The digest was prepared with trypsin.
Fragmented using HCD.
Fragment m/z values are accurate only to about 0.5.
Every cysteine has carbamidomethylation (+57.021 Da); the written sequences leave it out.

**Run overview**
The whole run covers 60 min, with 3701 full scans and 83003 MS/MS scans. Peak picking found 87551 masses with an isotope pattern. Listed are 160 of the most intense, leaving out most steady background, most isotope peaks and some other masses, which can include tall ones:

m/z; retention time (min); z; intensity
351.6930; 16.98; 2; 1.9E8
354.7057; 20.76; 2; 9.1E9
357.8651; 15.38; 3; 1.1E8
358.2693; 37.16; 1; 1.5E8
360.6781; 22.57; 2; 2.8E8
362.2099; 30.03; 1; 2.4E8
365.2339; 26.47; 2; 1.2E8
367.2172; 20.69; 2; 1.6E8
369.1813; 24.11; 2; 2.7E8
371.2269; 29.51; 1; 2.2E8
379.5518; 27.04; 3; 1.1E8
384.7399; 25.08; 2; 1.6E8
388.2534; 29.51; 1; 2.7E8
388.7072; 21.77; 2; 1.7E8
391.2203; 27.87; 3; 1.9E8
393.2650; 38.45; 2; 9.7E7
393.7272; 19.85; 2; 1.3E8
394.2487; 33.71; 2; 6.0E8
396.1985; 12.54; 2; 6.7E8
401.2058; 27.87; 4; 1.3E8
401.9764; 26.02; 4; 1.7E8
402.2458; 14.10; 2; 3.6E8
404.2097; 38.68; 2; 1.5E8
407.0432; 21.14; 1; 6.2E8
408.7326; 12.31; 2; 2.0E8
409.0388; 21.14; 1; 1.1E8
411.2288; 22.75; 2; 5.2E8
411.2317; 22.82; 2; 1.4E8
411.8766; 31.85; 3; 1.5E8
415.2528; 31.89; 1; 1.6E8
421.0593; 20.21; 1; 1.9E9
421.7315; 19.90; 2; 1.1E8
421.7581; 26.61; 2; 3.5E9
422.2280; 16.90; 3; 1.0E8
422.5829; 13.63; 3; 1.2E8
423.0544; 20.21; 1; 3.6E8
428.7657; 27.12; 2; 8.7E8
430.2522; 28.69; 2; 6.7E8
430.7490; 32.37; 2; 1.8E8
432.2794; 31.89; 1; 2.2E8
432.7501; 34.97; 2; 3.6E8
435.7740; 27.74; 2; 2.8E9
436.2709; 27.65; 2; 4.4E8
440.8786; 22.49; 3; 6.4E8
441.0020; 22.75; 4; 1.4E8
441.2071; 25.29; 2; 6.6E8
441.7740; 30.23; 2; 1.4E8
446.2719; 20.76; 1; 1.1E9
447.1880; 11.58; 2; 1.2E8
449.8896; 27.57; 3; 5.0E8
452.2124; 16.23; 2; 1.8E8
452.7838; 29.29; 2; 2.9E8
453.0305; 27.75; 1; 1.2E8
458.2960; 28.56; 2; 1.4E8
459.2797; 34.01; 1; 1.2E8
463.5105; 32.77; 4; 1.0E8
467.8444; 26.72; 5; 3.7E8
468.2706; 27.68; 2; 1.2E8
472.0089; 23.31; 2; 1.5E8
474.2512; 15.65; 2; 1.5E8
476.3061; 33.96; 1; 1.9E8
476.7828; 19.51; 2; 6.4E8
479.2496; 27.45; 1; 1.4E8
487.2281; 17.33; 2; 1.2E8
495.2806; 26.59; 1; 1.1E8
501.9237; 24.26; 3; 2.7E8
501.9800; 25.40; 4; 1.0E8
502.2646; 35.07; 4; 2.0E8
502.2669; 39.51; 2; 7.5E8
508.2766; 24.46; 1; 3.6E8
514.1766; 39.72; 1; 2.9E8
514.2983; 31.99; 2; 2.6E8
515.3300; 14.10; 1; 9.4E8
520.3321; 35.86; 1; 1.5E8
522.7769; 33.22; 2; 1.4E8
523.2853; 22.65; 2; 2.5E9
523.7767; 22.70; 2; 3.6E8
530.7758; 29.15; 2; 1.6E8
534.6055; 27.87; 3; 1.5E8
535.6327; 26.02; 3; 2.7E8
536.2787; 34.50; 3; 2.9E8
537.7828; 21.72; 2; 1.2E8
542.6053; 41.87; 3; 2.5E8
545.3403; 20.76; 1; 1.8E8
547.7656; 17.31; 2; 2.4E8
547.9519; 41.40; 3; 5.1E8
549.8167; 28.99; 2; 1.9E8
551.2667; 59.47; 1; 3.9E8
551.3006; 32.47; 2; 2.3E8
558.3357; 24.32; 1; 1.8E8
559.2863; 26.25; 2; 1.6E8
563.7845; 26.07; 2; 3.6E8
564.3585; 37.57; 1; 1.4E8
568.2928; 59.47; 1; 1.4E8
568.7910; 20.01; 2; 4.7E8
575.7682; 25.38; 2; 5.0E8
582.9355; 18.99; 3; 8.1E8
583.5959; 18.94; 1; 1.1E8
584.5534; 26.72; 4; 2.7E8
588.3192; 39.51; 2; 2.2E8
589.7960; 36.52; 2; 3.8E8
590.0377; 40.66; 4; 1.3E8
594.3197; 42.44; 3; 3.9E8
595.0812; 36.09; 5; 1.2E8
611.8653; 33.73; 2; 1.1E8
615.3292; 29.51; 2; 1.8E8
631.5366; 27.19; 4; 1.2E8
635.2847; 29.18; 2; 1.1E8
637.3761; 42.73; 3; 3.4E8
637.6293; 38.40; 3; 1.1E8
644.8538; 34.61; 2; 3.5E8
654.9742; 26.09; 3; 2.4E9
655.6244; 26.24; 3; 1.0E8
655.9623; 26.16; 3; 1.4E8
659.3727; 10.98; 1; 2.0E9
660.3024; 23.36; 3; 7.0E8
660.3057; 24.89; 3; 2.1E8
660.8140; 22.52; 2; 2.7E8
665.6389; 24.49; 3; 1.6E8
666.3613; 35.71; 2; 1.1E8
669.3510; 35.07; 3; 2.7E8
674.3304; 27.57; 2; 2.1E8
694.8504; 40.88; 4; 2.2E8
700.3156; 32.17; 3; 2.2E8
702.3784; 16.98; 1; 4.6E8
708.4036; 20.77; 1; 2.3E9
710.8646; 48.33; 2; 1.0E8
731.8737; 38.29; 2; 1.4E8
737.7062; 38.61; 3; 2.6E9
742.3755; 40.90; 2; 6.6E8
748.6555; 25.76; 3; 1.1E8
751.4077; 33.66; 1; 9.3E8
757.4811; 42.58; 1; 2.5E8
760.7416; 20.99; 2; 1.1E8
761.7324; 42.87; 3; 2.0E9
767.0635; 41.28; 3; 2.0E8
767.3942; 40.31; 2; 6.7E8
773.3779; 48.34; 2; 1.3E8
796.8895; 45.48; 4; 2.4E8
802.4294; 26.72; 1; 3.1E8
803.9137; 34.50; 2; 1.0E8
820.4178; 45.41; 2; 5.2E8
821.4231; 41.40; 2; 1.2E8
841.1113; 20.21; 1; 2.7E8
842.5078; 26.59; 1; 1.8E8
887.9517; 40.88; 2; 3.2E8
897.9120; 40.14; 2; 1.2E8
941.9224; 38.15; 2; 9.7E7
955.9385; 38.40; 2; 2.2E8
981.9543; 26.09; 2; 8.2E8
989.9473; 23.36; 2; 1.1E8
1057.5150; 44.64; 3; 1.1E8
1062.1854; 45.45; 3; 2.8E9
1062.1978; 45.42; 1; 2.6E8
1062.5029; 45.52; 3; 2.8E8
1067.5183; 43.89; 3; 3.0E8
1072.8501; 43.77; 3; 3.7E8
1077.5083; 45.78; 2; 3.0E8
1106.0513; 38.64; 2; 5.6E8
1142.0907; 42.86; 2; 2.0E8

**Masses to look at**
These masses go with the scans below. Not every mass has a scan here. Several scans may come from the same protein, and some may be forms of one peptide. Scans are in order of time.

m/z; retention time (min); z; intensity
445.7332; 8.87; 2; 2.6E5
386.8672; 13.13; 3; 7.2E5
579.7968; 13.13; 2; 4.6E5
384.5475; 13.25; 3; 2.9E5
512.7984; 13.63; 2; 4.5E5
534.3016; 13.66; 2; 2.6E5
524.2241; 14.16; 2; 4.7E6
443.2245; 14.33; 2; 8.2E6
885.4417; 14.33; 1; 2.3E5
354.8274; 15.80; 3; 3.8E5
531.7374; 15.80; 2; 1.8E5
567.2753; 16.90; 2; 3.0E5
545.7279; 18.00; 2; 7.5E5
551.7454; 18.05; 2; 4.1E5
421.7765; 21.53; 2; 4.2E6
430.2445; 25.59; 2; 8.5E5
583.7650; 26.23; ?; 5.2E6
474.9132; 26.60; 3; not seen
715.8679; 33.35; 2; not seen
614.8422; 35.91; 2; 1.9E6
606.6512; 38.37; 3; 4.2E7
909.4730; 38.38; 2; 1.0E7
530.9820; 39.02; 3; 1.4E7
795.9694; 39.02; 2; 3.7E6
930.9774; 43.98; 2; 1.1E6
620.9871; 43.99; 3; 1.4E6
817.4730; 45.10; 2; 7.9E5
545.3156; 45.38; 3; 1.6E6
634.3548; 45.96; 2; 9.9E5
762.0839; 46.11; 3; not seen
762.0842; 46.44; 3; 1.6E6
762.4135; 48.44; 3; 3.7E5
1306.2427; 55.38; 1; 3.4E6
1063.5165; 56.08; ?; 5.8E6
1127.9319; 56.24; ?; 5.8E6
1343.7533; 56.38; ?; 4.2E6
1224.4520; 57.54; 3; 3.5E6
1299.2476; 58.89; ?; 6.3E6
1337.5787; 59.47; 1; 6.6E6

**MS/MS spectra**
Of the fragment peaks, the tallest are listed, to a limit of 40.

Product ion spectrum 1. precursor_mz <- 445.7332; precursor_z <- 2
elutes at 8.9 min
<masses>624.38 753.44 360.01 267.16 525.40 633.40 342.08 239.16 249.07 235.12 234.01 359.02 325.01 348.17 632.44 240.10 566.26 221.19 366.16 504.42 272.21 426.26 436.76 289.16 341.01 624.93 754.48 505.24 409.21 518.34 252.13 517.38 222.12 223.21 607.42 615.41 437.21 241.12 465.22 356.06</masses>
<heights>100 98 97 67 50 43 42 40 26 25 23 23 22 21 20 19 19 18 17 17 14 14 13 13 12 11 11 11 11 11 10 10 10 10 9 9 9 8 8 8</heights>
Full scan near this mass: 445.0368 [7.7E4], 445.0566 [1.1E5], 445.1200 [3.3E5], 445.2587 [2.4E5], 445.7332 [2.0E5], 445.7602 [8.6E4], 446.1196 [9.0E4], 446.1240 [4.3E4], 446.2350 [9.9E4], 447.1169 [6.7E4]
Fragment annotation: {"289.16": "y2+", "426.26": "y3+", "525.40": "y4+", "624.38": "y5+", "753.44": "y6+", "267.16": "b2+", "366.16": "b3+", "465.22": "b4+", "272.21": "y2-NH3+", "409.21": "y3-NH3+", "249.07": "b2-H2O+", "348.17": "b3-H2O+", "239.16": "a2+", "436.76": "prec-H2O++", "754.48": "y6+ isotope"}
Interpretation: HEVVHNR
Confidence: near certain

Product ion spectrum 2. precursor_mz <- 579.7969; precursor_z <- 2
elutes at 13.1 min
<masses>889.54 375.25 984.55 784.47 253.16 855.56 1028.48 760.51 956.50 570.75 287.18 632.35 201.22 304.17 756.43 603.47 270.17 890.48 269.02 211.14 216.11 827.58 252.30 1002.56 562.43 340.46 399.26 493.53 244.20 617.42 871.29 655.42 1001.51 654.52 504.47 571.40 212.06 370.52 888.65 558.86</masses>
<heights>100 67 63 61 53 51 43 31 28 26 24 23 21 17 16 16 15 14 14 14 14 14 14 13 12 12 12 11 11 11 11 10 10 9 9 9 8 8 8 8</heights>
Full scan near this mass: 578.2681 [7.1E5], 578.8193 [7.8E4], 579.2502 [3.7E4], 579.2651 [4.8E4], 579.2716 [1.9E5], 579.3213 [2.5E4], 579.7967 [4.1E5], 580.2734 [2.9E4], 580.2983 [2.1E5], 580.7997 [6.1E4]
Fragment annotation: {"304.17": "y2+", "375.25": "y3+", "504.47": "y4+", "632.35": "y5+", "760.51": "y6+", "889.54": "y7+", "270.17": "b2+", "399.26": "b3+", "655.42": "b5+", "784.47": "b6+", "855.56": "b7+", "984.55": "b8+", "287.18": "y2-NH3+", "252.30": "b2-H2O+", "570.75": "prec-H2O++", "890.48": "y7+ isotope"}
Interpretation: LREQQEAER
Confidence: near certain

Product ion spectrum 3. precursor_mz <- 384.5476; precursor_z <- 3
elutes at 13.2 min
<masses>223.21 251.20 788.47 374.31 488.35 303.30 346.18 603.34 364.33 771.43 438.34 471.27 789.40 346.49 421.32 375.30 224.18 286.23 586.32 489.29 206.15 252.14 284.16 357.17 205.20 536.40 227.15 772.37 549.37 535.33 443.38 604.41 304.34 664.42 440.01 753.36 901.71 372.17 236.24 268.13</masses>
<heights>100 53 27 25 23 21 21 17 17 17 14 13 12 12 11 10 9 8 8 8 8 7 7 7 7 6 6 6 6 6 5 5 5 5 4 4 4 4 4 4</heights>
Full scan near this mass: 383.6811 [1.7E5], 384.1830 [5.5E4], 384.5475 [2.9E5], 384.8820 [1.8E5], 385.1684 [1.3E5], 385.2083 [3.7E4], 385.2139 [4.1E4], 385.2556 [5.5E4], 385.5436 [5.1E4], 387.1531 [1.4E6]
Fragment annotation: {"303.30": "y2+", "374.31": "y3+", "488.35": "y4+", "603.34": "y5+", "788.47": "y7+", "251.20": "b2+", "364.33": "b3+", "421.32": "b4+", "549.37": "b5+", "664.42": "b6+", "286.23": "y2-NH3+", "471.27": "y4-NH3+", "586.32": "y5-NH3+", "771.43": "y7-NH3+", "223.21": "a2+", "604.41": "y5+ isotope", "772.37": "y7-NH3+ isotope", "789.40": "y7+ isotope"}
Interpretation: HIIGQDNAKR
Confidence: near certain

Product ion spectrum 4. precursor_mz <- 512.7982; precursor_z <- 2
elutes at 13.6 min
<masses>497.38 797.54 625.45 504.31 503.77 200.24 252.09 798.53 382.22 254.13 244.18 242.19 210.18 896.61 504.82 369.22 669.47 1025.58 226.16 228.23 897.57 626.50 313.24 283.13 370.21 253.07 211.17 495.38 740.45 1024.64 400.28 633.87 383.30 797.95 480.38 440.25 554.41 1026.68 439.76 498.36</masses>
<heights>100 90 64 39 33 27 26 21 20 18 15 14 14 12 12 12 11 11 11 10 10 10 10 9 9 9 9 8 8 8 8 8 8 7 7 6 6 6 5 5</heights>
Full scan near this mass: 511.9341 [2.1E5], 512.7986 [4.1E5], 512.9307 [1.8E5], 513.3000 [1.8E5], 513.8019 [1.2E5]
Fragment annotation: {"244.18": "y2+", "497.38": "y4+", "625.45": "y5+", "740.45": "y6+", "797.54": "y7+", "896.61": "y8+", "228.23": "b2+", "226.16": "y2-H2O+", "480.38": "y4-NH3+", "210.18": "b2-H2O+", "382.22": "b4-H2O+", "200.24": "a2+", "313.24": "y5++ or b6++", "503.77": "prec-H2O++", "498.36": "y4+ isotope", "626.50": "y5+ isotope"}
Interpretation: QVGDKPRPK
Confidence: near certain

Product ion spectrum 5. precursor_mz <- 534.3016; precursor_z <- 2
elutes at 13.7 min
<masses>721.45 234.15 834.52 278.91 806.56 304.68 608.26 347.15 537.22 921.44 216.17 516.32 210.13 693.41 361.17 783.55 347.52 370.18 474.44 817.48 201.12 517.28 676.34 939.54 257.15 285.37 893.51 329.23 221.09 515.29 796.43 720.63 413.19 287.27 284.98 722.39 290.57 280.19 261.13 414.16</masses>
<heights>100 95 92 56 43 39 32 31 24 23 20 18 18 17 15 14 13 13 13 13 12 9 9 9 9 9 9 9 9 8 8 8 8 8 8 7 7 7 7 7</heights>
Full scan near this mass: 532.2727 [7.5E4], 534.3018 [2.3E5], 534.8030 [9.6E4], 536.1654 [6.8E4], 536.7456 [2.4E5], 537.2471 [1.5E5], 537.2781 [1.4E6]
Fragment annotation: {"234.15": "y2+", "347.15": "y3+", "783.55": "y7+", "939.54": "y8+", "285.37": "b2+", "537.22": "b4+", "608.26": "b5+", "304.68": "b5++", "721.45": "b6+", "361.17": "b6++", "834.52": "b7+", "921.44": "b8+", "216.17": "y2-H2O+", "329.23": "y3-H2O+", "817.48": "b7-NH3+", "257.15": "a2+", "693.41": "a6+", "893.51": "a8+", "722.39": "b6+ isotope"}
Interpretation: QRHDALISK
Confidence: near certain

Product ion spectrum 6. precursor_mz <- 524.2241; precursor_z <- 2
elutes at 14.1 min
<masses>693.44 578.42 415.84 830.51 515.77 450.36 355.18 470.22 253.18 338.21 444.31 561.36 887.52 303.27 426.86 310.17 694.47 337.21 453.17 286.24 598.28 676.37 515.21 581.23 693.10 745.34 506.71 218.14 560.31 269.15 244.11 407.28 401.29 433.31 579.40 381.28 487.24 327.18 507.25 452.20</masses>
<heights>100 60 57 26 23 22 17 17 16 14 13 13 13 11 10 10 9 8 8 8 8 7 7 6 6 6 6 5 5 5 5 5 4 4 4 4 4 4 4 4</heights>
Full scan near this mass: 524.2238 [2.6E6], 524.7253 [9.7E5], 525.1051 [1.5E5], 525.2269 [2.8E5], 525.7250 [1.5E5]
Fragment annotation: {"303.27": "y2+", "450.36": "y3+", "578.42": "y4+", "693.44": "y5+", "830.51": "y6+", "415.84": "y6++", "887.52": "y7+", "444.31": "y7++", "218.14": "b2+", "355.18": "b3+", "470.22": "b4+", "598.28": "b5+", "745.34": "b6+", "286.24": "y2-NH3+", "433.31": "y3-NH3+", "561.36": "y4-NH3+", "676.37": "y5-NH3+", "337.21": "b3-H2O+", "452.20": "b4-H2O+", "581.23": "b5-NH3+", "327.18": "a3+", "338.21": "b3-NH3+ or y5-H2O++", "579.40": "y4+ isotope", "694.47": "y5+ isotope"}
Interpretation: CGHDQFQR
Confidence: near certain

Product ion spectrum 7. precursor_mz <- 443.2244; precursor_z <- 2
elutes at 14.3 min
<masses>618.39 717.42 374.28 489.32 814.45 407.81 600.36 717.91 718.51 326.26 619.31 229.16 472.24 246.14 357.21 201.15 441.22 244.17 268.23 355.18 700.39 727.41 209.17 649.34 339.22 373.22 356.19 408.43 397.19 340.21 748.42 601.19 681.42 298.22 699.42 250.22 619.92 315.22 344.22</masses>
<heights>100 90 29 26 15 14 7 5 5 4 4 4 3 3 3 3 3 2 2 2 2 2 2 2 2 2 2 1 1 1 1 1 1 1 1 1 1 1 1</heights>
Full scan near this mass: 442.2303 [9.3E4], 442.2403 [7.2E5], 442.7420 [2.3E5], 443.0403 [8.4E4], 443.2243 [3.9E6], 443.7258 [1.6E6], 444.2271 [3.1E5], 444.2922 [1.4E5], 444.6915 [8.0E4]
Fragment annotation: {"246.14": "y2+", "374.28": "y3+", "489.32": "y4+", "618.39": "y5+", "717.42": "y6+", "814.45": "y7+", "407.81": "y7++", "268.23": "b3+", "229.16": "y2-NH3+", "357.21": "y3-NH3+", "472.24": "y4-NH3+", "600.36": "y5-H2O+", "700.39": "y6-NH3+", "601.19": "y5-H2O+ isotope", "619.31": "y5+ isotope"}
Interpretation: APVEDQAR
Confidence: near certain

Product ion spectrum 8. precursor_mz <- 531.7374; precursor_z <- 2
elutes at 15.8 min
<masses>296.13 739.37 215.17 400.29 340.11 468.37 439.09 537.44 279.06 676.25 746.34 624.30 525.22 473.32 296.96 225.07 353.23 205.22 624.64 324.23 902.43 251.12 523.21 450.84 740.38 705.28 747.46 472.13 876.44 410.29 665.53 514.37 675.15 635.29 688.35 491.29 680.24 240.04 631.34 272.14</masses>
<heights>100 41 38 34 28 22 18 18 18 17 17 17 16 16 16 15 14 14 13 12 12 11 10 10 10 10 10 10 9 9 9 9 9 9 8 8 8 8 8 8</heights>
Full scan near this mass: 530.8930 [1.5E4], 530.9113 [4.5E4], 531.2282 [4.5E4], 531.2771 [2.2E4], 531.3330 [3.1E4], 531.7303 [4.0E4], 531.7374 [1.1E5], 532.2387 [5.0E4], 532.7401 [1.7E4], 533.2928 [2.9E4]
Fragment annotation: {"215.17": "y2+", "272.14": "y3+", "400.29": "y4+", "537.44": "y5+", "624.30": "y6+", "739.37": "y7+", "902.43": "y8+", "324.23": "b2+", "439.09": "b3+", "296.13": "a2+", "740.38": "y7+ isotope"}
Interpretation: CYDSHKGPV
Confidence: near certain

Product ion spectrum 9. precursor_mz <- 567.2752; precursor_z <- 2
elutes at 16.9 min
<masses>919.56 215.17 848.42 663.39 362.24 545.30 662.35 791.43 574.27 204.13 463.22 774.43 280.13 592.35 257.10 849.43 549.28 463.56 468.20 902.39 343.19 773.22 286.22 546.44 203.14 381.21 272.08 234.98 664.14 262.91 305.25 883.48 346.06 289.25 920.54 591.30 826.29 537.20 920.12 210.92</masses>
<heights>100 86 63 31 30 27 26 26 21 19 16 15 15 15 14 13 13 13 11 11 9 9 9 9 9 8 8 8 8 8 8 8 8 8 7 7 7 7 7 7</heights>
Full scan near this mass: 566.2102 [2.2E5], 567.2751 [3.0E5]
Fragment annotation: {"204.13": "y2+", "305.25": "y3+", "362.24": "y4+", "463.22": "y5+", "592.35": "y6+", "663.39": "y7+", "791.43": "y8+", "848.42": "y9+", "919.56": "y10+", "215.17": "b2+", "286.22": "b3+", "343.19": "b4+", "774.43": "y8-NH3+", "902.39": "y10-NH3+ or a10+", "849.43": "y9+ isotope"}
Interpretation: DVAGQAQ(deam)TGTGK
Confidence: toss-up
Lower-ranked matches: DVAGQ(deam)AQTGTGK [toss-up]

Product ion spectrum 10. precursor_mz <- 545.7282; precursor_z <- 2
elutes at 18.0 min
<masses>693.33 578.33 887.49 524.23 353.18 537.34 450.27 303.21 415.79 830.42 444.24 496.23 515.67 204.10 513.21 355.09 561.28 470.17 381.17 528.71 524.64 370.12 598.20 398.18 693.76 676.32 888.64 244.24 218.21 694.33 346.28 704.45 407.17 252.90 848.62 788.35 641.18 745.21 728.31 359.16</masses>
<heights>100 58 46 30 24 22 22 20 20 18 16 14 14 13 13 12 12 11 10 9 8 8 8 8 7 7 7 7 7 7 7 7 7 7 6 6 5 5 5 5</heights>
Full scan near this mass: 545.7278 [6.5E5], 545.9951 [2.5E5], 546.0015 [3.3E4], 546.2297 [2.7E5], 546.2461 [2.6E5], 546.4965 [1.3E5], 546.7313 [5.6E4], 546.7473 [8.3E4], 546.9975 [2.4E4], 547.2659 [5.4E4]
Relative to scan 6, the neutral mass is about 43.01 Da heavier. Recurring here: that scan's y2+, y3+, y4+, y5+, y6+, y6++, y7+ and y7++. Shifted by that mass: that scan's b3+ to 398.18, b4+ to 513.21, b5+ to 641.18, b6+ to 788.35.
Fragment annotation: {"303.21": "y2+", "450.27": "y3+", "578.33": "y4+", "693.33": "y5+", "830.42": "y6+", "415.79": "y6++", "887.49": "y7+", "444.24": "y7++", "204.10": "b1+", "398.18": "b3+", "513.21": "b4+", "641.18": "b5+", "788.35": "b6+", "561.28": "y4-NH3+", "676.32": "y5-NH3+", "381.17": "b3-NH3+", "370.12": "a3+", "888.64": "y7+ isotope"}
Interpretation: (carb)-CGHDQFQR
Confidence: very likely

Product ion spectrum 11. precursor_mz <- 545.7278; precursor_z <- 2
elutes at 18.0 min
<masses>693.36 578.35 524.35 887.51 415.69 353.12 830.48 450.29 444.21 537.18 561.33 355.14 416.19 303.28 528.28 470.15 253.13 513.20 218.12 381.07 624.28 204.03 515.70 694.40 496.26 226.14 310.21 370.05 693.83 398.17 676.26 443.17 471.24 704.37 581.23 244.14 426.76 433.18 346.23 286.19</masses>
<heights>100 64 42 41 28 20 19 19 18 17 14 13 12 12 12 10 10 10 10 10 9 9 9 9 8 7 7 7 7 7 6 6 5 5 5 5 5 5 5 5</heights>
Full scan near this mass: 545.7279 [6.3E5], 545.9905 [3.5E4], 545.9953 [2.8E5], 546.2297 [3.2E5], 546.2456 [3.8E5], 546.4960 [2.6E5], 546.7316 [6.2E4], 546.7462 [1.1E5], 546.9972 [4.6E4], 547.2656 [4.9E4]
The same precursor as scan 10 and at about the same time. Shared peaks include that scan's y2+, y3+, y4+, y5+, y6+, y6++, y7+ and y7++.
Fragment annotation: {"303.28": "y2+", "450.29": "y3+", "578.35": "y4+", "693.36": "y5+", "830.48": "y6+", "415.69": "y6++", "887.51": "y7+", "444.21": "y7++", "204.03": "b1+", "398.17": "b3+", "513.20": "b4+", "286.19": "y2-NH3+", "433.18": "y3-NH3+", "561.33": "y4-NH3+", "676.26": "y5-NH3+", "624.28": "b5-NH3+", "370.05": "a3+"}
Interpretation: (carb)-CGHDQFQR
Confidence: very likely

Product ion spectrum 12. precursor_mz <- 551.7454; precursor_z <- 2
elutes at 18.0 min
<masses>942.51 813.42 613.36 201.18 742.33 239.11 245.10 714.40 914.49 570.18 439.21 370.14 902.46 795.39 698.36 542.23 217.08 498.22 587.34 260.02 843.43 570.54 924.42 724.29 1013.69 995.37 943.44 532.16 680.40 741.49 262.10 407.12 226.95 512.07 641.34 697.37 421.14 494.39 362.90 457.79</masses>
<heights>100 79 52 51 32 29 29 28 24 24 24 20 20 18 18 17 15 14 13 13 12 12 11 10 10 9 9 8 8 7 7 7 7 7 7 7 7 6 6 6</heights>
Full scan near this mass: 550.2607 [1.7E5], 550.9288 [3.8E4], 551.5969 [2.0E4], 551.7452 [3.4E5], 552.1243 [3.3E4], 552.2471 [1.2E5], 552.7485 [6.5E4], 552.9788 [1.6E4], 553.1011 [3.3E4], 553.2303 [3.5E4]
Fragment annotation: {"902.46": "y8+", "201.18": "b2+", "439.21": "b4+", "570.18": "b5+", "698.36": "b6+", "813.42": "b7+", "942.51": "b8+", "1013.69": "b9+", "421.14": "b4-H2O+", "680.40": "b6-H2O+", "795.39": "b7-H2O+", "924.42": "b8-H2O+", "995.37": "b9-H2O+", "914.49": "a8+", "943.44": "b8+ isotope"}
Interpretation: TVTHMQDEAA
Confidence: near certain

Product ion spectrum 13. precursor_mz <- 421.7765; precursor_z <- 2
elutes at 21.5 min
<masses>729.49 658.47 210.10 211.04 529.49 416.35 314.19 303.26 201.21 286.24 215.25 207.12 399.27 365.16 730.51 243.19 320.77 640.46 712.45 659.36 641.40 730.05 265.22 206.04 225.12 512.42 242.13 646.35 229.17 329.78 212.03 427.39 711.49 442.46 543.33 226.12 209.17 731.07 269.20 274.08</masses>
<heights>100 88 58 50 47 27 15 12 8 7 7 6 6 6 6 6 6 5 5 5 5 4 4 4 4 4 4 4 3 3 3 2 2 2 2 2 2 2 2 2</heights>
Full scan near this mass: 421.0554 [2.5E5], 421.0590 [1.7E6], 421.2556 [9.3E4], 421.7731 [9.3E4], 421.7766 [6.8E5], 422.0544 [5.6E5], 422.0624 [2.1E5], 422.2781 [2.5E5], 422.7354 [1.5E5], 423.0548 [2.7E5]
Fragment annotation: {"303.26": "y2+", "416.35": "y3+", "529.49": "y4+", "265.22": "y4++", "658.47": "y5+", "329.78": "y5++", "729.49": "y6+", "314.19": "b3+", "427.39": "b4+", "711.49": "y6-H2O+", "712.45": "y6-NH3+", "659.36": "y5+ isotope"}
Interpretation: IAEIIKR
Confidence: toss-up
Lower-ranked matches: LAELLKR [toss-up]

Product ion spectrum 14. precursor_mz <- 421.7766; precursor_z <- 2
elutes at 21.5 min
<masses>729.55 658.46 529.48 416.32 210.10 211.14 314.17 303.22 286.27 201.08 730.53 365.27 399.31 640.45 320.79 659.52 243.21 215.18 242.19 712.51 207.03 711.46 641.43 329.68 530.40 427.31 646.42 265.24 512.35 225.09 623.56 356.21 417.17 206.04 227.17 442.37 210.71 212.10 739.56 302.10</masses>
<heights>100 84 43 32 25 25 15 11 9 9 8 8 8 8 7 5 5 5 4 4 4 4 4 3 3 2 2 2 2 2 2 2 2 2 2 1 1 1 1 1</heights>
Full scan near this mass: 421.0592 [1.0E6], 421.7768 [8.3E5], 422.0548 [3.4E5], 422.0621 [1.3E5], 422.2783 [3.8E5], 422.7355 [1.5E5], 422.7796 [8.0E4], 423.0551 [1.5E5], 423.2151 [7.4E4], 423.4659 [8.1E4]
Fragment annotation: {"303.22": "y2+", "416.32": "y3+", "529.48": "y4+", "265.24": "y4++", "658.46": "y5+", "329.68": "y5++", "729.55": "y6+", "365.27": "y6++", "314.17": "b3+", "427.31": "b4+", "711.46": "y6-H2O+", "712.51": "y6-NH3+", "286.27": "a3+ or y2-NH3+", "417.17": "y3+ isotope", "530.40": "y4+ isotope", "659.52": "y5+ isotope", "730.53": "y6+ isotope"}
Interpretation: IAEIIKR
Confidence: toss-up
Lower-ranked matches: LAELLKR [toss-up]

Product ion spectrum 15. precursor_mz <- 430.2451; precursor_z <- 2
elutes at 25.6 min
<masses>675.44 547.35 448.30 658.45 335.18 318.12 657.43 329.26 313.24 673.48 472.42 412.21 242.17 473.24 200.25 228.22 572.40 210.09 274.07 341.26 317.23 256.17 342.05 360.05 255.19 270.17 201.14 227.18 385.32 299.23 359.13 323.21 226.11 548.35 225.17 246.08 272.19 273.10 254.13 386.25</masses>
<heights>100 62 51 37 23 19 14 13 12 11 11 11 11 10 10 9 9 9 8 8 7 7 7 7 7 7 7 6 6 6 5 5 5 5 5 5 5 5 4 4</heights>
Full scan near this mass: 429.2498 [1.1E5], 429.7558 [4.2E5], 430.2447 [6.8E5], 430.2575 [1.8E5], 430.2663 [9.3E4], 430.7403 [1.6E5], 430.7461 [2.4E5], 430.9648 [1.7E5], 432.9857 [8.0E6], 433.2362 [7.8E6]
Fragment annotation: {"335.18": "y2+", "448.30": "y3+", "547.35": "y4+", "675.44": "y5+", "313.24": "b3+", "412.21": "b4+", "317.23": "y2-H2O+", "318.12": "y2-NH3+", "657.43": "a6+ or y5-H2O+", "548.35": "y4+ isotope"}
Interpretation: AIQVLCR
Confidence: likely

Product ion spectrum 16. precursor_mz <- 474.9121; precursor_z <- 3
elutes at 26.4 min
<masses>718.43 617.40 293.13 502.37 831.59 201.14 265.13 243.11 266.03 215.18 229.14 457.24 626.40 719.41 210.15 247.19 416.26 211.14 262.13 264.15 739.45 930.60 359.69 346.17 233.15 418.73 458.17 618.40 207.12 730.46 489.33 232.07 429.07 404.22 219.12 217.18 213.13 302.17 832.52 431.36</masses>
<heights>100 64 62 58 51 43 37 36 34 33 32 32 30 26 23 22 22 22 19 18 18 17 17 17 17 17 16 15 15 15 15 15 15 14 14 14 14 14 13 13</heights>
Fragment annotation: {"431.36": "y3+", "502.37": "y4+", "617.40": "y5+", "718.43": "y6+", "359.69": "y6++", "831.59": "y7+", "416.26": "y7++", "930.60": "y8+", "201.14": "b2+", "247.19": "b4++", "346.17": "b3-H2O+", "618.40": "y5+ isotope", "719.41": "y6+ isotope", "832.52": "y7+ isotope"}
Interpretation: EAYEVLTDAQKR
Confidence: near certain

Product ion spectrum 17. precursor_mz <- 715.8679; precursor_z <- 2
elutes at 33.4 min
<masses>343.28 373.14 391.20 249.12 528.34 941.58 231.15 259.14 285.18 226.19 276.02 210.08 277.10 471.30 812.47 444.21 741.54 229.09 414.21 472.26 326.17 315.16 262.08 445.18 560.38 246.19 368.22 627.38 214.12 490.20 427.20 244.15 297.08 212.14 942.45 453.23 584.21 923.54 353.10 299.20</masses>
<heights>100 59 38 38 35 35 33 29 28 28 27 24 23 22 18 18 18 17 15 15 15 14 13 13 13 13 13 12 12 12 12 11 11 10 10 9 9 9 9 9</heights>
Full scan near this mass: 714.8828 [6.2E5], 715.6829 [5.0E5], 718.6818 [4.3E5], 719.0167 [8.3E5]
Fragment annotation: {"246.19": "y2+", "343.28": "y3+", "471.30": "y4+", "528.34": "y5+", "627.38": "y6+", "741.54": "y7+", "812.47": "y8+", "941.58": "y9+", "277.10": "b2+", "391.20": "b3+", "490.20": "b4+", "326.17": "y3-NH3+", "453.23": "y4-H2O+", "923.54": "y9-H2O+", "259.14": "b2-H2O+", "373.14": "b3-H2O+", "249.12": "a2+"}
Interpretation: EFNVEANVGKPQV
Confidence: near certain

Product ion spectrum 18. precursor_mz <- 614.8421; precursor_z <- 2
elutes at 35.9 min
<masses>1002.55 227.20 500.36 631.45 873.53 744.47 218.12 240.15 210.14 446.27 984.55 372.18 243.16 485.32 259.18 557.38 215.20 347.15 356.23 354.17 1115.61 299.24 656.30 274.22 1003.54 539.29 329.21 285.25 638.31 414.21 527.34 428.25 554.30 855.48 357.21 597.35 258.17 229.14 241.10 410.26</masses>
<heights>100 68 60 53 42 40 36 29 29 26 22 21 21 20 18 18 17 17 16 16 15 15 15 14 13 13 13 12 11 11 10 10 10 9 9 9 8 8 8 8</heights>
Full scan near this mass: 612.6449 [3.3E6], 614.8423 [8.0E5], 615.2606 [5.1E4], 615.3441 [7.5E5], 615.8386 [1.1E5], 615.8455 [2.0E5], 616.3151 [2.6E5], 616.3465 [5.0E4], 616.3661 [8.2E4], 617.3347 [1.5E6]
Fragment annotation: {"218.12": "y2+", "347.15": "y3+", "446.27": "y4+", "631.45": "y6+", "744.47": "y7+", "873.53": "y8+", "1002.55": "y9+", "1115.61": "y10+", "227.20": "b2+", "356.23": "b3+", "485.32": "b4+", "329.21": "y3-H2O+", "855.48": "y8-H2O+", "984.55": "y9-H2O+", "428.25": "y4-H2O+ or y8-H2O++", "1003.54": "y9+ isotope"}
Interpretation: LLEELGQVEKA
Confidence: near certain

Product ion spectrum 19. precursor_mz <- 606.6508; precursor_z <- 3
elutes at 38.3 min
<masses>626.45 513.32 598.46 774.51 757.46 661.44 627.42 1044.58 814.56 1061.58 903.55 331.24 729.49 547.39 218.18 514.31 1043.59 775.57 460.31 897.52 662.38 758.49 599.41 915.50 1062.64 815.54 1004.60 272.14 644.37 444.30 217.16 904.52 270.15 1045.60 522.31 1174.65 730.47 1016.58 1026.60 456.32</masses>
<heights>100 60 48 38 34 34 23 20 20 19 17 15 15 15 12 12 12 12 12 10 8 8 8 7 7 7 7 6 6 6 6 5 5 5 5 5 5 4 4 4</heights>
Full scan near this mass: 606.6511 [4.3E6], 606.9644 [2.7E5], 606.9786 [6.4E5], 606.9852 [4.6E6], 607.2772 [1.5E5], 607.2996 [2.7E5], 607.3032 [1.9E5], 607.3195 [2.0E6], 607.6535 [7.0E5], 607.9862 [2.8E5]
Fragment annotation: {"218.18": "y2+", "460.31": "y4+", "547.39": "y5+", "661.44": "y6+", "774.51": "y7+", "903.55": "y8+", "1004.60": "y9+", "1061.58": "y10+", "456.32": "b4+", "513.32": "b5+", "626.45": "b6+", "757.46": "b7+", "814.56": "b8+", "915.50": "b9+", "1044.58": "b10+", "1043.59": "y10-H2O+", "1174.65": "y11-H2O+", "897.52": "b9-H2O+", "1026.60": "b10-H2O+", "598.46": "a6+", "331.24": "y3+ or y6++", "729.49": "a7+ or y14-H2O++", "514.31": "b5+ isotope", "627.42": "b6+ isotope", "662.38": "y6+ isotope", "758.49": "b7+ isotope", "775.57": "y7+ isotope", "815.54": "b8+ isotope", "904.52": "y8+ isotope", "1045.60": "b10+ isotope", "1062.64": "y10+ isotope"}
Interpretation: RGELGIMGTELNSELAK
Confidence: near certain

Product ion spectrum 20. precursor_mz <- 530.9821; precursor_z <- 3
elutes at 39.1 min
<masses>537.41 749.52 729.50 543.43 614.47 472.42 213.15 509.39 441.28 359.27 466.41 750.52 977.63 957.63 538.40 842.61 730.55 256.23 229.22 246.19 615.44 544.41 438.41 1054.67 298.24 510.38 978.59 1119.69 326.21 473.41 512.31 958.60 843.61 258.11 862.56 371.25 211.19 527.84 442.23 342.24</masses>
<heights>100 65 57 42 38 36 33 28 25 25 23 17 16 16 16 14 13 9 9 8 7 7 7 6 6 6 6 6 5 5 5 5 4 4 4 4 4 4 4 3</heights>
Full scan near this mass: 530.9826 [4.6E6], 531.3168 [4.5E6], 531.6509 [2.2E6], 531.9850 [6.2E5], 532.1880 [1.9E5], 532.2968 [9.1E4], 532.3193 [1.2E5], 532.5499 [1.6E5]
Fragment annotation: {"246.19": "y2+", "359.27": "y3+", "472.42": "y4+", "543.43": "y5+", "614.47": "y6+", "729.50": "y7+", "842.61": "y8+", "957.63": "y9+", "1054.67": "y10+", "527.84": "y10++", "256.23": "b2+", "466.41": "b4+", "537.41": "b5+", "749.52": "b7+", "862.56": "b8+", "977.63": "b9+", "1119.69": "b11+", "229.22": "y2-NH3+", "342.24": "y3-NH3+", "438.41": "a4+", "509.39": "a5+", "473.41": "y4+ isotope", "538.40": "b5+ isotope", "544.41": "y5+ isotope", "615.44": "y6+ isotope", "730.55": "y7+ isotope", "750.52": "b7+ isotope", "843.61": "y8+ isotope", "958.60": "y9+ isotope", "978.59": "b9+ isotope"}
Interpretation: RVPLAPDIDAAIIAR
Confidence: near certain

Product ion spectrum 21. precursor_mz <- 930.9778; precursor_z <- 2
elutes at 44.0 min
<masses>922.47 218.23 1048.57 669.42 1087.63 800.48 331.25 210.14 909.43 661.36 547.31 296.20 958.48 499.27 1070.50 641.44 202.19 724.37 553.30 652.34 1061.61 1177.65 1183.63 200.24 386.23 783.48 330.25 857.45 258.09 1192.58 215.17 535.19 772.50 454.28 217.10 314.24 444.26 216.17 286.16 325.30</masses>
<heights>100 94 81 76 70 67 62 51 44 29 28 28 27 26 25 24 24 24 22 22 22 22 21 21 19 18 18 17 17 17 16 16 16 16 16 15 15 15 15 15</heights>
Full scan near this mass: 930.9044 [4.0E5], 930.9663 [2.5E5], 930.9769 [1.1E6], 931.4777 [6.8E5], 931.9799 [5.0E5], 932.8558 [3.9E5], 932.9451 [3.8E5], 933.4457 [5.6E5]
Compared with scan 19, this peptide measures about 43.01 Da heavier. Shared peaks include scan 19's y2+, y5+, y6+ and y10+. Moved by the same mass: that scan's b4+ to 499.27, b6+ to 669.42, b7+ to 800.48, b8+ to 857.45, b9+ to 958.48.
Fragment annotation: {"218.23": "y2+", "331.25": "y3+", "547.31": "y5+", "661.36": "y6+", "1061.61": "y10+", "1192.58": "y11+", "200.24": "b1+", "386.23": "b3+", "499.27": "b4+", "669.42": "b6+", "800.48": "b7+", "857.45": "b8+", "958.48": "b9+", "1087.63": "b10+", "314.24": "y3-NH3+", "652.34": "b6-NH3+", "783.48": "b7-NH3+", "1070.50": "b10-NH3+", "1183.63": "b11-NH3+", "641.44": "a6+", "772.50": "a7+"}
Interpretation: (carb)-RGELGIMGTELNSELAK
Confidence: likely

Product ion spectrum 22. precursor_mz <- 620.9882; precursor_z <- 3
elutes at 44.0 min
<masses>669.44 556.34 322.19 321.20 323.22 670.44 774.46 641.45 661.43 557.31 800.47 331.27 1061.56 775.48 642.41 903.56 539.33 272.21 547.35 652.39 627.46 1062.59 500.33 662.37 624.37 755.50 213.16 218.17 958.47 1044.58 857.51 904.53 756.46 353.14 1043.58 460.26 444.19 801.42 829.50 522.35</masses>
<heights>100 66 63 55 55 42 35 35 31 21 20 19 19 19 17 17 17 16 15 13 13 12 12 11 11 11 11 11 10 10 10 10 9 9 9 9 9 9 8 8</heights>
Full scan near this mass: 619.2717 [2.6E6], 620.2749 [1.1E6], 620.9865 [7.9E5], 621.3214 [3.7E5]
Compared with scan 19, the neutral mass is about 43.01 Da heavier. Shared peaks include scan 19's y2+, y4+, y5+, y6+, y7+, y8+ and y10+. Shifted by that mass: that scan's b5+ to 556.34, b6+ to 669.44, b7+ to 800.47, b8+ to 857.51, b9+ to 958.47.
Fragment annotation: {"218.17": "y2+", "331.27": "y3+", "460.26": "y4+", "547.35": "y5+", "661.43": "y6+", "774.46": "y7+", "903.56": "y8+", "1061.56": "y10+", "556.34": "b5+", "669.44": "b6+", "800.47": "b7+", "857.51": "b8+", "958.47": "b9+", "1043.58": "y10-H2O+", "1044.58": "y10-NH3+", "522.35": "y10-H2O++", "539.33": "b5-NH3+", "652.39": "b6-NH3+", "641.45": "a6+", "829.50": "a8+", "557.31": "b5+ isotope", "662.37": "y6+ isotope", "670.44": "b6+ isotope", "775.48": "y7+ isotope", "801.42": "b7+ isotope", "904.53": "y8+ isotope", "1062.59": "y10+ isotope"}
Interpretation: (carb)-RGELGIMGTELNSELAK
Confidence: very likely

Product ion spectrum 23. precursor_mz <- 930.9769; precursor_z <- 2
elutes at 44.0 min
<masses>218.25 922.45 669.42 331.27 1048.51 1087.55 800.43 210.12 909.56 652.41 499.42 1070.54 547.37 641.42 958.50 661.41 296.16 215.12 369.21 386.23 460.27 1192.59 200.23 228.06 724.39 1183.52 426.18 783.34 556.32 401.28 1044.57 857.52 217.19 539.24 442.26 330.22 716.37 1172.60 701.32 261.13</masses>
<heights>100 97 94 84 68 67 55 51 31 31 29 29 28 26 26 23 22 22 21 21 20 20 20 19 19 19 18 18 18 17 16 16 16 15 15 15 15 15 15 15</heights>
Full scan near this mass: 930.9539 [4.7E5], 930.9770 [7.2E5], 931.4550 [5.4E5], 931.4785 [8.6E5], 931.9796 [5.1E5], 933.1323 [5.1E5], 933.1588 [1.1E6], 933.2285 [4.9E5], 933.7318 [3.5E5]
The same neutral mass as scan 22, in a different charge state and at about the same time. Shared peaks include that scan's b7+, b8+, b9+, y2+, y3+, y4+, y5+ and y6+.
Fragment annotation: {"218.25": "y2+", "331.27": "y3+", "460.27": "y4+", "547.37": "y5+", "661.41": "y6+", "1192.59": "y11+", "386.23": "b3+", "499.42": "b4+", "556.32": "b5+", "669.42": "b6+", "800.43": "b7+", "857.52": "b8+", "958.50": "b9+", "1087.55": "b10+", "442.26": "y4-H2O+", "1044.57": "y10-NH3+", "369.21": "b3-NH3+", "539.24": "b5-NH3+", "652.41": "b6-NH3+", "783.34": "b7-NH3+", "1070.54": "b10-NH3+", "641.42": "a6+", "200.23": "b1+ or y2-H2O+", "922.45": "prec-H2O++"}
Interpretation: (carb)-RGELGIMGTELNSELAK
Confidence: likely

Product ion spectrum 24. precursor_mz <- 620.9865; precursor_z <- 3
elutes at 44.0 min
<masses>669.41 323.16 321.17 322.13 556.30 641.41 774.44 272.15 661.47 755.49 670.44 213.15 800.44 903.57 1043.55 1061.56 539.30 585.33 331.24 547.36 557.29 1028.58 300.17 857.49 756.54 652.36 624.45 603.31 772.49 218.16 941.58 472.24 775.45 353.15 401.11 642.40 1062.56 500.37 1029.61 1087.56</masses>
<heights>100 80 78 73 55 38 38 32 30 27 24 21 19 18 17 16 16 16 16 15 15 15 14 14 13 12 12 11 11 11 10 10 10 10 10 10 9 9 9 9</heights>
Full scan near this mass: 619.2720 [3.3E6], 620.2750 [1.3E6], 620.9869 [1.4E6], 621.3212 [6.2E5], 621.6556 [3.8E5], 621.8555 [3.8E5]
The same precursor as scan 22 and at about the same time. The peaks in common include scan 22's b8+, y2+, y3+, y5+, y6+, y7+, y8+ and y10+.
Fragment annotation: {"218.16": "y2+", "331.24": "y3+", "547.36": "y5+", "661.47": "y6+", "774.44": "y7+", "903.57": "y8+", "1061.56": "y10+", "556.30": "b5+", "669.41": "b6+", "800.44": "b7+", "857.49": "b8+", "1087.56": "b10+", "1043.55": "y10-H2O+", "539.30": "b5-NH3+", "652.36": "b6-NH3+", "641.41": "a6+", "772.49": "a7+", "557.29": "b5+ isotope", "670.44": "b6+ isotope", "775.45": "y7+ isotope", "1062.56": "y10+ isotope"}
Interpretation: (carb)-RGELGIMGTELNSELAK
Confidence: very likely

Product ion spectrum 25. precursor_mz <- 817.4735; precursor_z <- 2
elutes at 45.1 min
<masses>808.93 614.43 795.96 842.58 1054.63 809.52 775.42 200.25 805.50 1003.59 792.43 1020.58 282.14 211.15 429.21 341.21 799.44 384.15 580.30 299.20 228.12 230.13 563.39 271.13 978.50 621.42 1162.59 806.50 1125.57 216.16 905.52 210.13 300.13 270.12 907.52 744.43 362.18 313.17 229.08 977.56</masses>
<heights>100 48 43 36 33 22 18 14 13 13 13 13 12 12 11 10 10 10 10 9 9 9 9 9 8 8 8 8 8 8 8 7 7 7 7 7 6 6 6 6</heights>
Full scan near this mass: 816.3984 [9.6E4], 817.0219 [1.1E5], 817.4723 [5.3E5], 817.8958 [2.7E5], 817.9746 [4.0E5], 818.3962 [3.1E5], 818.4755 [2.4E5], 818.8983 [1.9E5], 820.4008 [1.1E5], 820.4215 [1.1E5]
Against scan 20, this peptide measures about 43.01 Da heavier. Recurring here: scan 20's y6+, y8+ and y10+. Shifted by that mass: that scan's b2+ to 299.20, b5+ to 580.30, b7+ to 792.43, b8+ to 905.52, b9+ to 1020.58.
Fragment annotation: {"614.43": "y6+", "842.58": "y8+", "1054.63": "y10+", "1125.57": "y11+", "200.25": "b1+", "299.20": "b2+", "580.30": "b5+", "792.43": "b7+", "905.52": "b8+", "1020.58": "b9+", "1162.59": "b11+", "228.12": "y2-H2O+", "341.21": "y3-H2O+", "282.14": "b2-NH3+", "563.39": "b5-NH3+", "775.42": "b7-NH3+", "1003.59": "b9-NH3+", "271.13": "a2+", "808.93": "prec-H2O++"}
Interpretation: (carb)-RVPLAPDIDAAIIAR
Confidence: likely

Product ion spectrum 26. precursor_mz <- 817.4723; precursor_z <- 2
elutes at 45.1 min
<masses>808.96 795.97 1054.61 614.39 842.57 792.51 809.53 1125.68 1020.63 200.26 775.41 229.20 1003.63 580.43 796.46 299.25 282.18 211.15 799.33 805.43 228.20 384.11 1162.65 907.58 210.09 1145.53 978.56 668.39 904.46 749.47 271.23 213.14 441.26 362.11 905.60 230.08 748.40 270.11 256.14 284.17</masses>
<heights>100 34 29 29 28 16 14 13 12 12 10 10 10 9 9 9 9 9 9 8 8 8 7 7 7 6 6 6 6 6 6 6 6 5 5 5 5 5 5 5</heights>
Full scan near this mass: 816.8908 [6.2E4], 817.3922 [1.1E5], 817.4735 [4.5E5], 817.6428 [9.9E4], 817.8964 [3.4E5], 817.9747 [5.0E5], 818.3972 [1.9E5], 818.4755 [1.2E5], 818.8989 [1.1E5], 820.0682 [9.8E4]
Relative to scan 20, the neutral mass is about 43.01 Da heavier. The peaks in common include scan 20's y6+, y8+ and y10+. Moved by the same mass: that scan's b2+ to 299.25, b5+ to 580.43, b7+ to 792.51, b8+ to 905.60, b9+ to 1020.63.
Fragment annotation: {"614.39": "y6+", "842.57": "y8+", "1054.61": "y10+", "1125.68": "y11+", "668.39": "y13++", "200.26": "b1+", "299.25": "b2+", "580.43": "b5+", "792.51": "b7+", "905.60": "b8+", "1020.63": "b9+", "1162.65": "b11+", "228.20": "y2-H2O+", "229.20": "y2-NH3+", "282.18": "b2-NH3+", "775.41": "b7-NH3+", "1003.63": "b9-NH3+", "1145.53": "b11-NH3+", "271.23": "a2+", "808.96": "prec-H2O++"}
Interpretation: (carb)-RVPLAPDIDAAIIAR
Confidence: very likely

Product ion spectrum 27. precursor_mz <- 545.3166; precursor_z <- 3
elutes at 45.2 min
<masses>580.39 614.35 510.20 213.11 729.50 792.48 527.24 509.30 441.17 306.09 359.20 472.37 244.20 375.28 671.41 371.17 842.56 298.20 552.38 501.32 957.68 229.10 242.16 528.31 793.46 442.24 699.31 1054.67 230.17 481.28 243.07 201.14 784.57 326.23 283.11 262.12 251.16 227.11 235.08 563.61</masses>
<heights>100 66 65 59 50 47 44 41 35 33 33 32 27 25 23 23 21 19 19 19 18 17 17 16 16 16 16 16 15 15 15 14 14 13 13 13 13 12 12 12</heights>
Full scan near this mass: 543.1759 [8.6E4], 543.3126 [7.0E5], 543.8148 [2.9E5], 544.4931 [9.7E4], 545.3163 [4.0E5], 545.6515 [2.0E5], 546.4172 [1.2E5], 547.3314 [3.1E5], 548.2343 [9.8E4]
The same neutral mass as scan 26, in a different charge state and at about the same time. Recurring here: that scan's b5+, b7+, y6+, y8+ and y10+.
Fragment annotation: {"359.20": "y3+", "472.37": "y4+", "614.35": "y6+", "729.50": "y7+", "842.56": "y8+", "957.68": "y9+", "1054.67": "y10+", "563.61": "y11++", "509.30": "b4+", "580.39": "b5+", "792.48": "b7+", "229.10": "y2-NH3+", "552.38": "a5+", "793.46": "b7+ isotope"}
Interpretation: (carb)-RVPLAPDIDAAIIAR
Confidence: very likely

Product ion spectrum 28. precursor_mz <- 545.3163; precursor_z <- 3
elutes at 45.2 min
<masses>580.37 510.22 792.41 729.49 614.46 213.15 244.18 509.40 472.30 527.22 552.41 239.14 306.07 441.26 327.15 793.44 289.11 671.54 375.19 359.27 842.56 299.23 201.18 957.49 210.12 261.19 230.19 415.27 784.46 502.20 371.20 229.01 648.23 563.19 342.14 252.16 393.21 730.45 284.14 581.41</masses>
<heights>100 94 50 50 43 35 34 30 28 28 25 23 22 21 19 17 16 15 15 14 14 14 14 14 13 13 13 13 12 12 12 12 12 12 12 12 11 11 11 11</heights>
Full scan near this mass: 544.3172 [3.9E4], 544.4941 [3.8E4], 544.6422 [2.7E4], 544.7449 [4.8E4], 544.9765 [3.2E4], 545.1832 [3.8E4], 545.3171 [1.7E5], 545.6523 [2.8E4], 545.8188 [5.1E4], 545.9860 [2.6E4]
Same precursor as scan 27 and at about the same time. Shared peaks include scan 27's b5+, b7+, y3+, y4+, y6+, y7+, y8+ and y9+.
Fragment annotation: {"359.27": "y3+", "472.30": "y4+", "614.46": "y6+", "729.49": "y7+", "842.56": "y8+", "957.49": "y9+", "299.23": "b2+", "509.40": "b4+", "580.37": "b5+", "792.41": "b7+", "552.41": "a5+", "581.41": "b5+ isotope", "793.44": "b7+ isotope"}
Interpretation: (carb)-RVPLAPDIDAAIIAR
Confidence: likely

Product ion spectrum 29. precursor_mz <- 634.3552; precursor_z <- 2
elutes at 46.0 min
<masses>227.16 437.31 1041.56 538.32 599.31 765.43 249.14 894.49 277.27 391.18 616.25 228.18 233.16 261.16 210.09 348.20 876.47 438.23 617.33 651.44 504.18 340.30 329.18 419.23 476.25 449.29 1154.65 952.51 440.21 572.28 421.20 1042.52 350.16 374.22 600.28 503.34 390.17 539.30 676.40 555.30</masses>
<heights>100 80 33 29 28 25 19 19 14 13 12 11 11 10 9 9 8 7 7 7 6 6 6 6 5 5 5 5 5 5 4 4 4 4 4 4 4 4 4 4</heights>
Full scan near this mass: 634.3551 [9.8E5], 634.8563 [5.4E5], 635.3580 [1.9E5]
Fragment annotation: {"340.30": "y3+", "437.31": "y4+", "538.32": "y5+", "651.44": "y6+", "765.43": "y7+", "894.49": "y8+", "1041.56": "y9+", "1154.65": "y10+", "374.22": "b3+", "503.34": "b4+", "617.33": "b5+", "419.23": "y4-H2O+", "876.47": "y8-H2O+", "599.31": "b5-H2O+", "210.09": "y2-NH3+ or b2-NH3+", "227.16": "y2+ or b2+", "438.23": "y4+ isotope", "539.30": "y5+ isotope", "1042.52": "y9+ isotope"}
Interpretation: ILFENLTPLHA
Confidence: near certain

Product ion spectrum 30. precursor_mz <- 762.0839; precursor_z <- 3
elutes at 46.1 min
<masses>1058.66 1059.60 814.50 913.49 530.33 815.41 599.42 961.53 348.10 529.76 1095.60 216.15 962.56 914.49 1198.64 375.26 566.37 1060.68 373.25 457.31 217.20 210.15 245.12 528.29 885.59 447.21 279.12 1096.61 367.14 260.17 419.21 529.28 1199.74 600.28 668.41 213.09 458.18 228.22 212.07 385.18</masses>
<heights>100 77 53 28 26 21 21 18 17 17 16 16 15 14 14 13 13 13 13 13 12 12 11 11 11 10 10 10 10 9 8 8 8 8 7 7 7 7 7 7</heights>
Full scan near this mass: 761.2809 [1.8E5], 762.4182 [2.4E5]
Fragment annotation: {"375.26": "y3+", "961.53": "y8+", "1058.66": "y9+", "529.76": "y9++", "528.29": "b5+", "599.42": "b6+", "814.50": "b8+", "913.49": "b9+", "457.31": "b9++", "245.12": "y2-NH3+", "668.41": "b7-H2O+", "1095.60": "b11-H2O+", "600.28": "b6+ isotope", "815.41": "b8+ isotope", "914.49": "b9+ isotope", "1059.60": "y9+ isotope", "1096.61": "b11-H2O+ isotope"}
Interpretation: RNSGLASQVISIPPFQVDLSR
Confidence: very likely

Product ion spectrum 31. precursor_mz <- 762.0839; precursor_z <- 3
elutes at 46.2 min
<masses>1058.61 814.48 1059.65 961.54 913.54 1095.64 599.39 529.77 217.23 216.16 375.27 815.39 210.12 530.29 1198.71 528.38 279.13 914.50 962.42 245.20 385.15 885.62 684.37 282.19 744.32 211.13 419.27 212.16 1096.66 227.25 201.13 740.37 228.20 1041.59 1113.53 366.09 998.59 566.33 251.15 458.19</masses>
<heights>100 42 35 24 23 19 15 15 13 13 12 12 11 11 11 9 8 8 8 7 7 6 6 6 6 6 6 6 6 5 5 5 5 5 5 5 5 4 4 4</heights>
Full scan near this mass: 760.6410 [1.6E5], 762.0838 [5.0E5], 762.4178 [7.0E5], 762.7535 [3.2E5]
Same precursor as scan 30 and at about the same time. The peaks in common include that scan's b5+, b6+, b8+, b9+, y3+, y8+, y9+ and y9++.
Fragment annotation: {"375.27": "y3+", "961.54": "y8+", "1058.61": "y9+", "529.77": "y9++", "528.38": "b5+", "599.39": "b6+", "814.48": "b8+", "913.54": "b9+", "1113.53": "b11+", "245.20": "y2-NH3+", "1041.59": "y9-NH3+", "1095.64": "b11-H2O+", "885.62": "a9+", "1198.71": "a12+", "815.39": "b8+ isotope", "914.50": "b9+ isotope", "962.42": "y8+ isotope", "1059.65": "y9+ isotope"}
Interpretation: RNSGLASQVISIPPFQVDLSR
Confidence: very likely

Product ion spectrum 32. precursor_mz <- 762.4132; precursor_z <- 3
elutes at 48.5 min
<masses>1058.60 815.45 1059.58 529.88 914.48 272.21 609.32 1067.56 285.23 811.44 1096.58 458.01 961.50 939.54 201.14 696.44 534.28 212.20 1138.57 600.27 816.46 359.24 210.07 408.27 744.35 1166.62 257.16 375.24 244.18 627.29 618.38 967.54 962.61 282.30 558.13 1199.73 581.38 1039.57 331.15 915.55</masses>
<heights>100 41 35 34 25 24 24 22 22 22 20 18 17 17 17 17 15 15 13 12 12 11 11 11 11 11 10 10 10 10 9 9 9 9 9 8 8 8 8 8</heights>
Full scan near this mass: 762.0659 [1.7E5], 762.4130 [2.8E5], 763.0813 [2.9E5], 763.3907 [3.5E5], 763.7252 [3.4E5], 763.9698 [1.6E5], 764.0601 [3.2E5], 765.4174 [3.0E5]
Against scan 30, the neutral mass is about 0.99 Da heavier. Shared peaks include scan 30's y3+, y8+, y9+ and y9++.
Fragment annotation: {"375.24": "y3+", "961.50": "y8+", "1058.60": "y9+", "529.88": "y9++", "272.21": "b2+", "359.24": "b3+", "600.27": "b6+", "815.45": "b8+", "408.27": "b8++", "914.48": "b9+", "458.01": "b9++", "558.13": "b11++", "1096.58": "b11-H2O+", "331.15": "a3+", "244.18": "a2+ or y2-H2O+", "816.46": "b8+ isotope", "915.55": "b9+ isotope", "962.61": "y8+ isotope", "1059.58": "y9+ isotope"}
Interpretation: RN(deam)SGLASQVISIPPFQVDLSR
Confidence: very likely

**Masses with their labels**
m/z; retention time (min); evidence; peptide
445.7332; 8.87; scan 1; HEVVHNR
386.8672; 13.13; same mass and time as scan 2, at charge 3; LREQQEAER
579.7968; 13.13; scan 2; LREQQEAER
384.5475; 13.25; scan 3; HIIGQDNAKR
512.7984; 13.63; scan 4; QVGDKPRPK
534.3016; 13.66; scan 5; QRHDALISK
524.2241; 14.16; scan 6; CGHDQFQR
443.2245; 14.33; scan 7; APVEDQAR
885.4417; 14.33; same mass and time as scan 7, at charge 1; APVEDQAR
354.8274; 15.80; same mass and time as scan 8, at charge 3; CYDSHKGPV
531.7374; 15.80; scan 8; CYDSHKGPV
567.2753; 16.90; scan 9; DVAGQAQ(deam)TGTGK (site uncertain)
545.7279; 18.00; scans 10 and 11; (carb)-CGHDQFQR
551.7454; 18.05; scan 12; TVTHMQDEAA
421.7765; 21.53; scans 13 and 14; IAEIIKR (I or L uncertain)
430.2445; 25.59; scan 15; AIQVLCR (uncertain)
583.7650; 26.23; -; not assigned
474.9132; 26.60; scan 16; EAYEVLTDAQKR
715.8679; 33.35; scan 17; EFNVEANVGKPQV
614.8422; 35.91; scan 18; LLEELGQVEKA
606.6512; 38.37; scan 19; RGELGIMGTELNSELAK
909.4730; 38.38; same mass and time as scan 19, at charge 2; RGELGIMGTELNSELAK
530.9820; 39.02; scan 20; RVPLAPDIDAAIIAR
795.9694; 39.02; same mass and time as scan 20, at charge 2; RVPLAPDIDAAIIAR
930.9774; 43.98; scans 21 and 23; (carb)-RGELGIMGTELNSELAK (uncertain)
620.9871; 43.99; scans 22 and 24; (carb)-RGELGIMGTELNSELAK
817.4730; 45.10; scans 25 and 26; (carb)-RVPLAPDIDAAIIAR
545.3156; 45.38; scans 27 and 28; (carb)-RVPLAPDIDAAIIAR
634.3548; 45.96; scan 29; ILFENLTPLHA
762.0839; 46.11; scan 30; RNSGLASQVISIPPFQVDLSR
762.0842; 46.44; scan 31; RNSGLASQVISIPPFQVDLSR
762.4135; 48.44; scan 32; RN(deam)SGLASQVISIPPFQVDLSR
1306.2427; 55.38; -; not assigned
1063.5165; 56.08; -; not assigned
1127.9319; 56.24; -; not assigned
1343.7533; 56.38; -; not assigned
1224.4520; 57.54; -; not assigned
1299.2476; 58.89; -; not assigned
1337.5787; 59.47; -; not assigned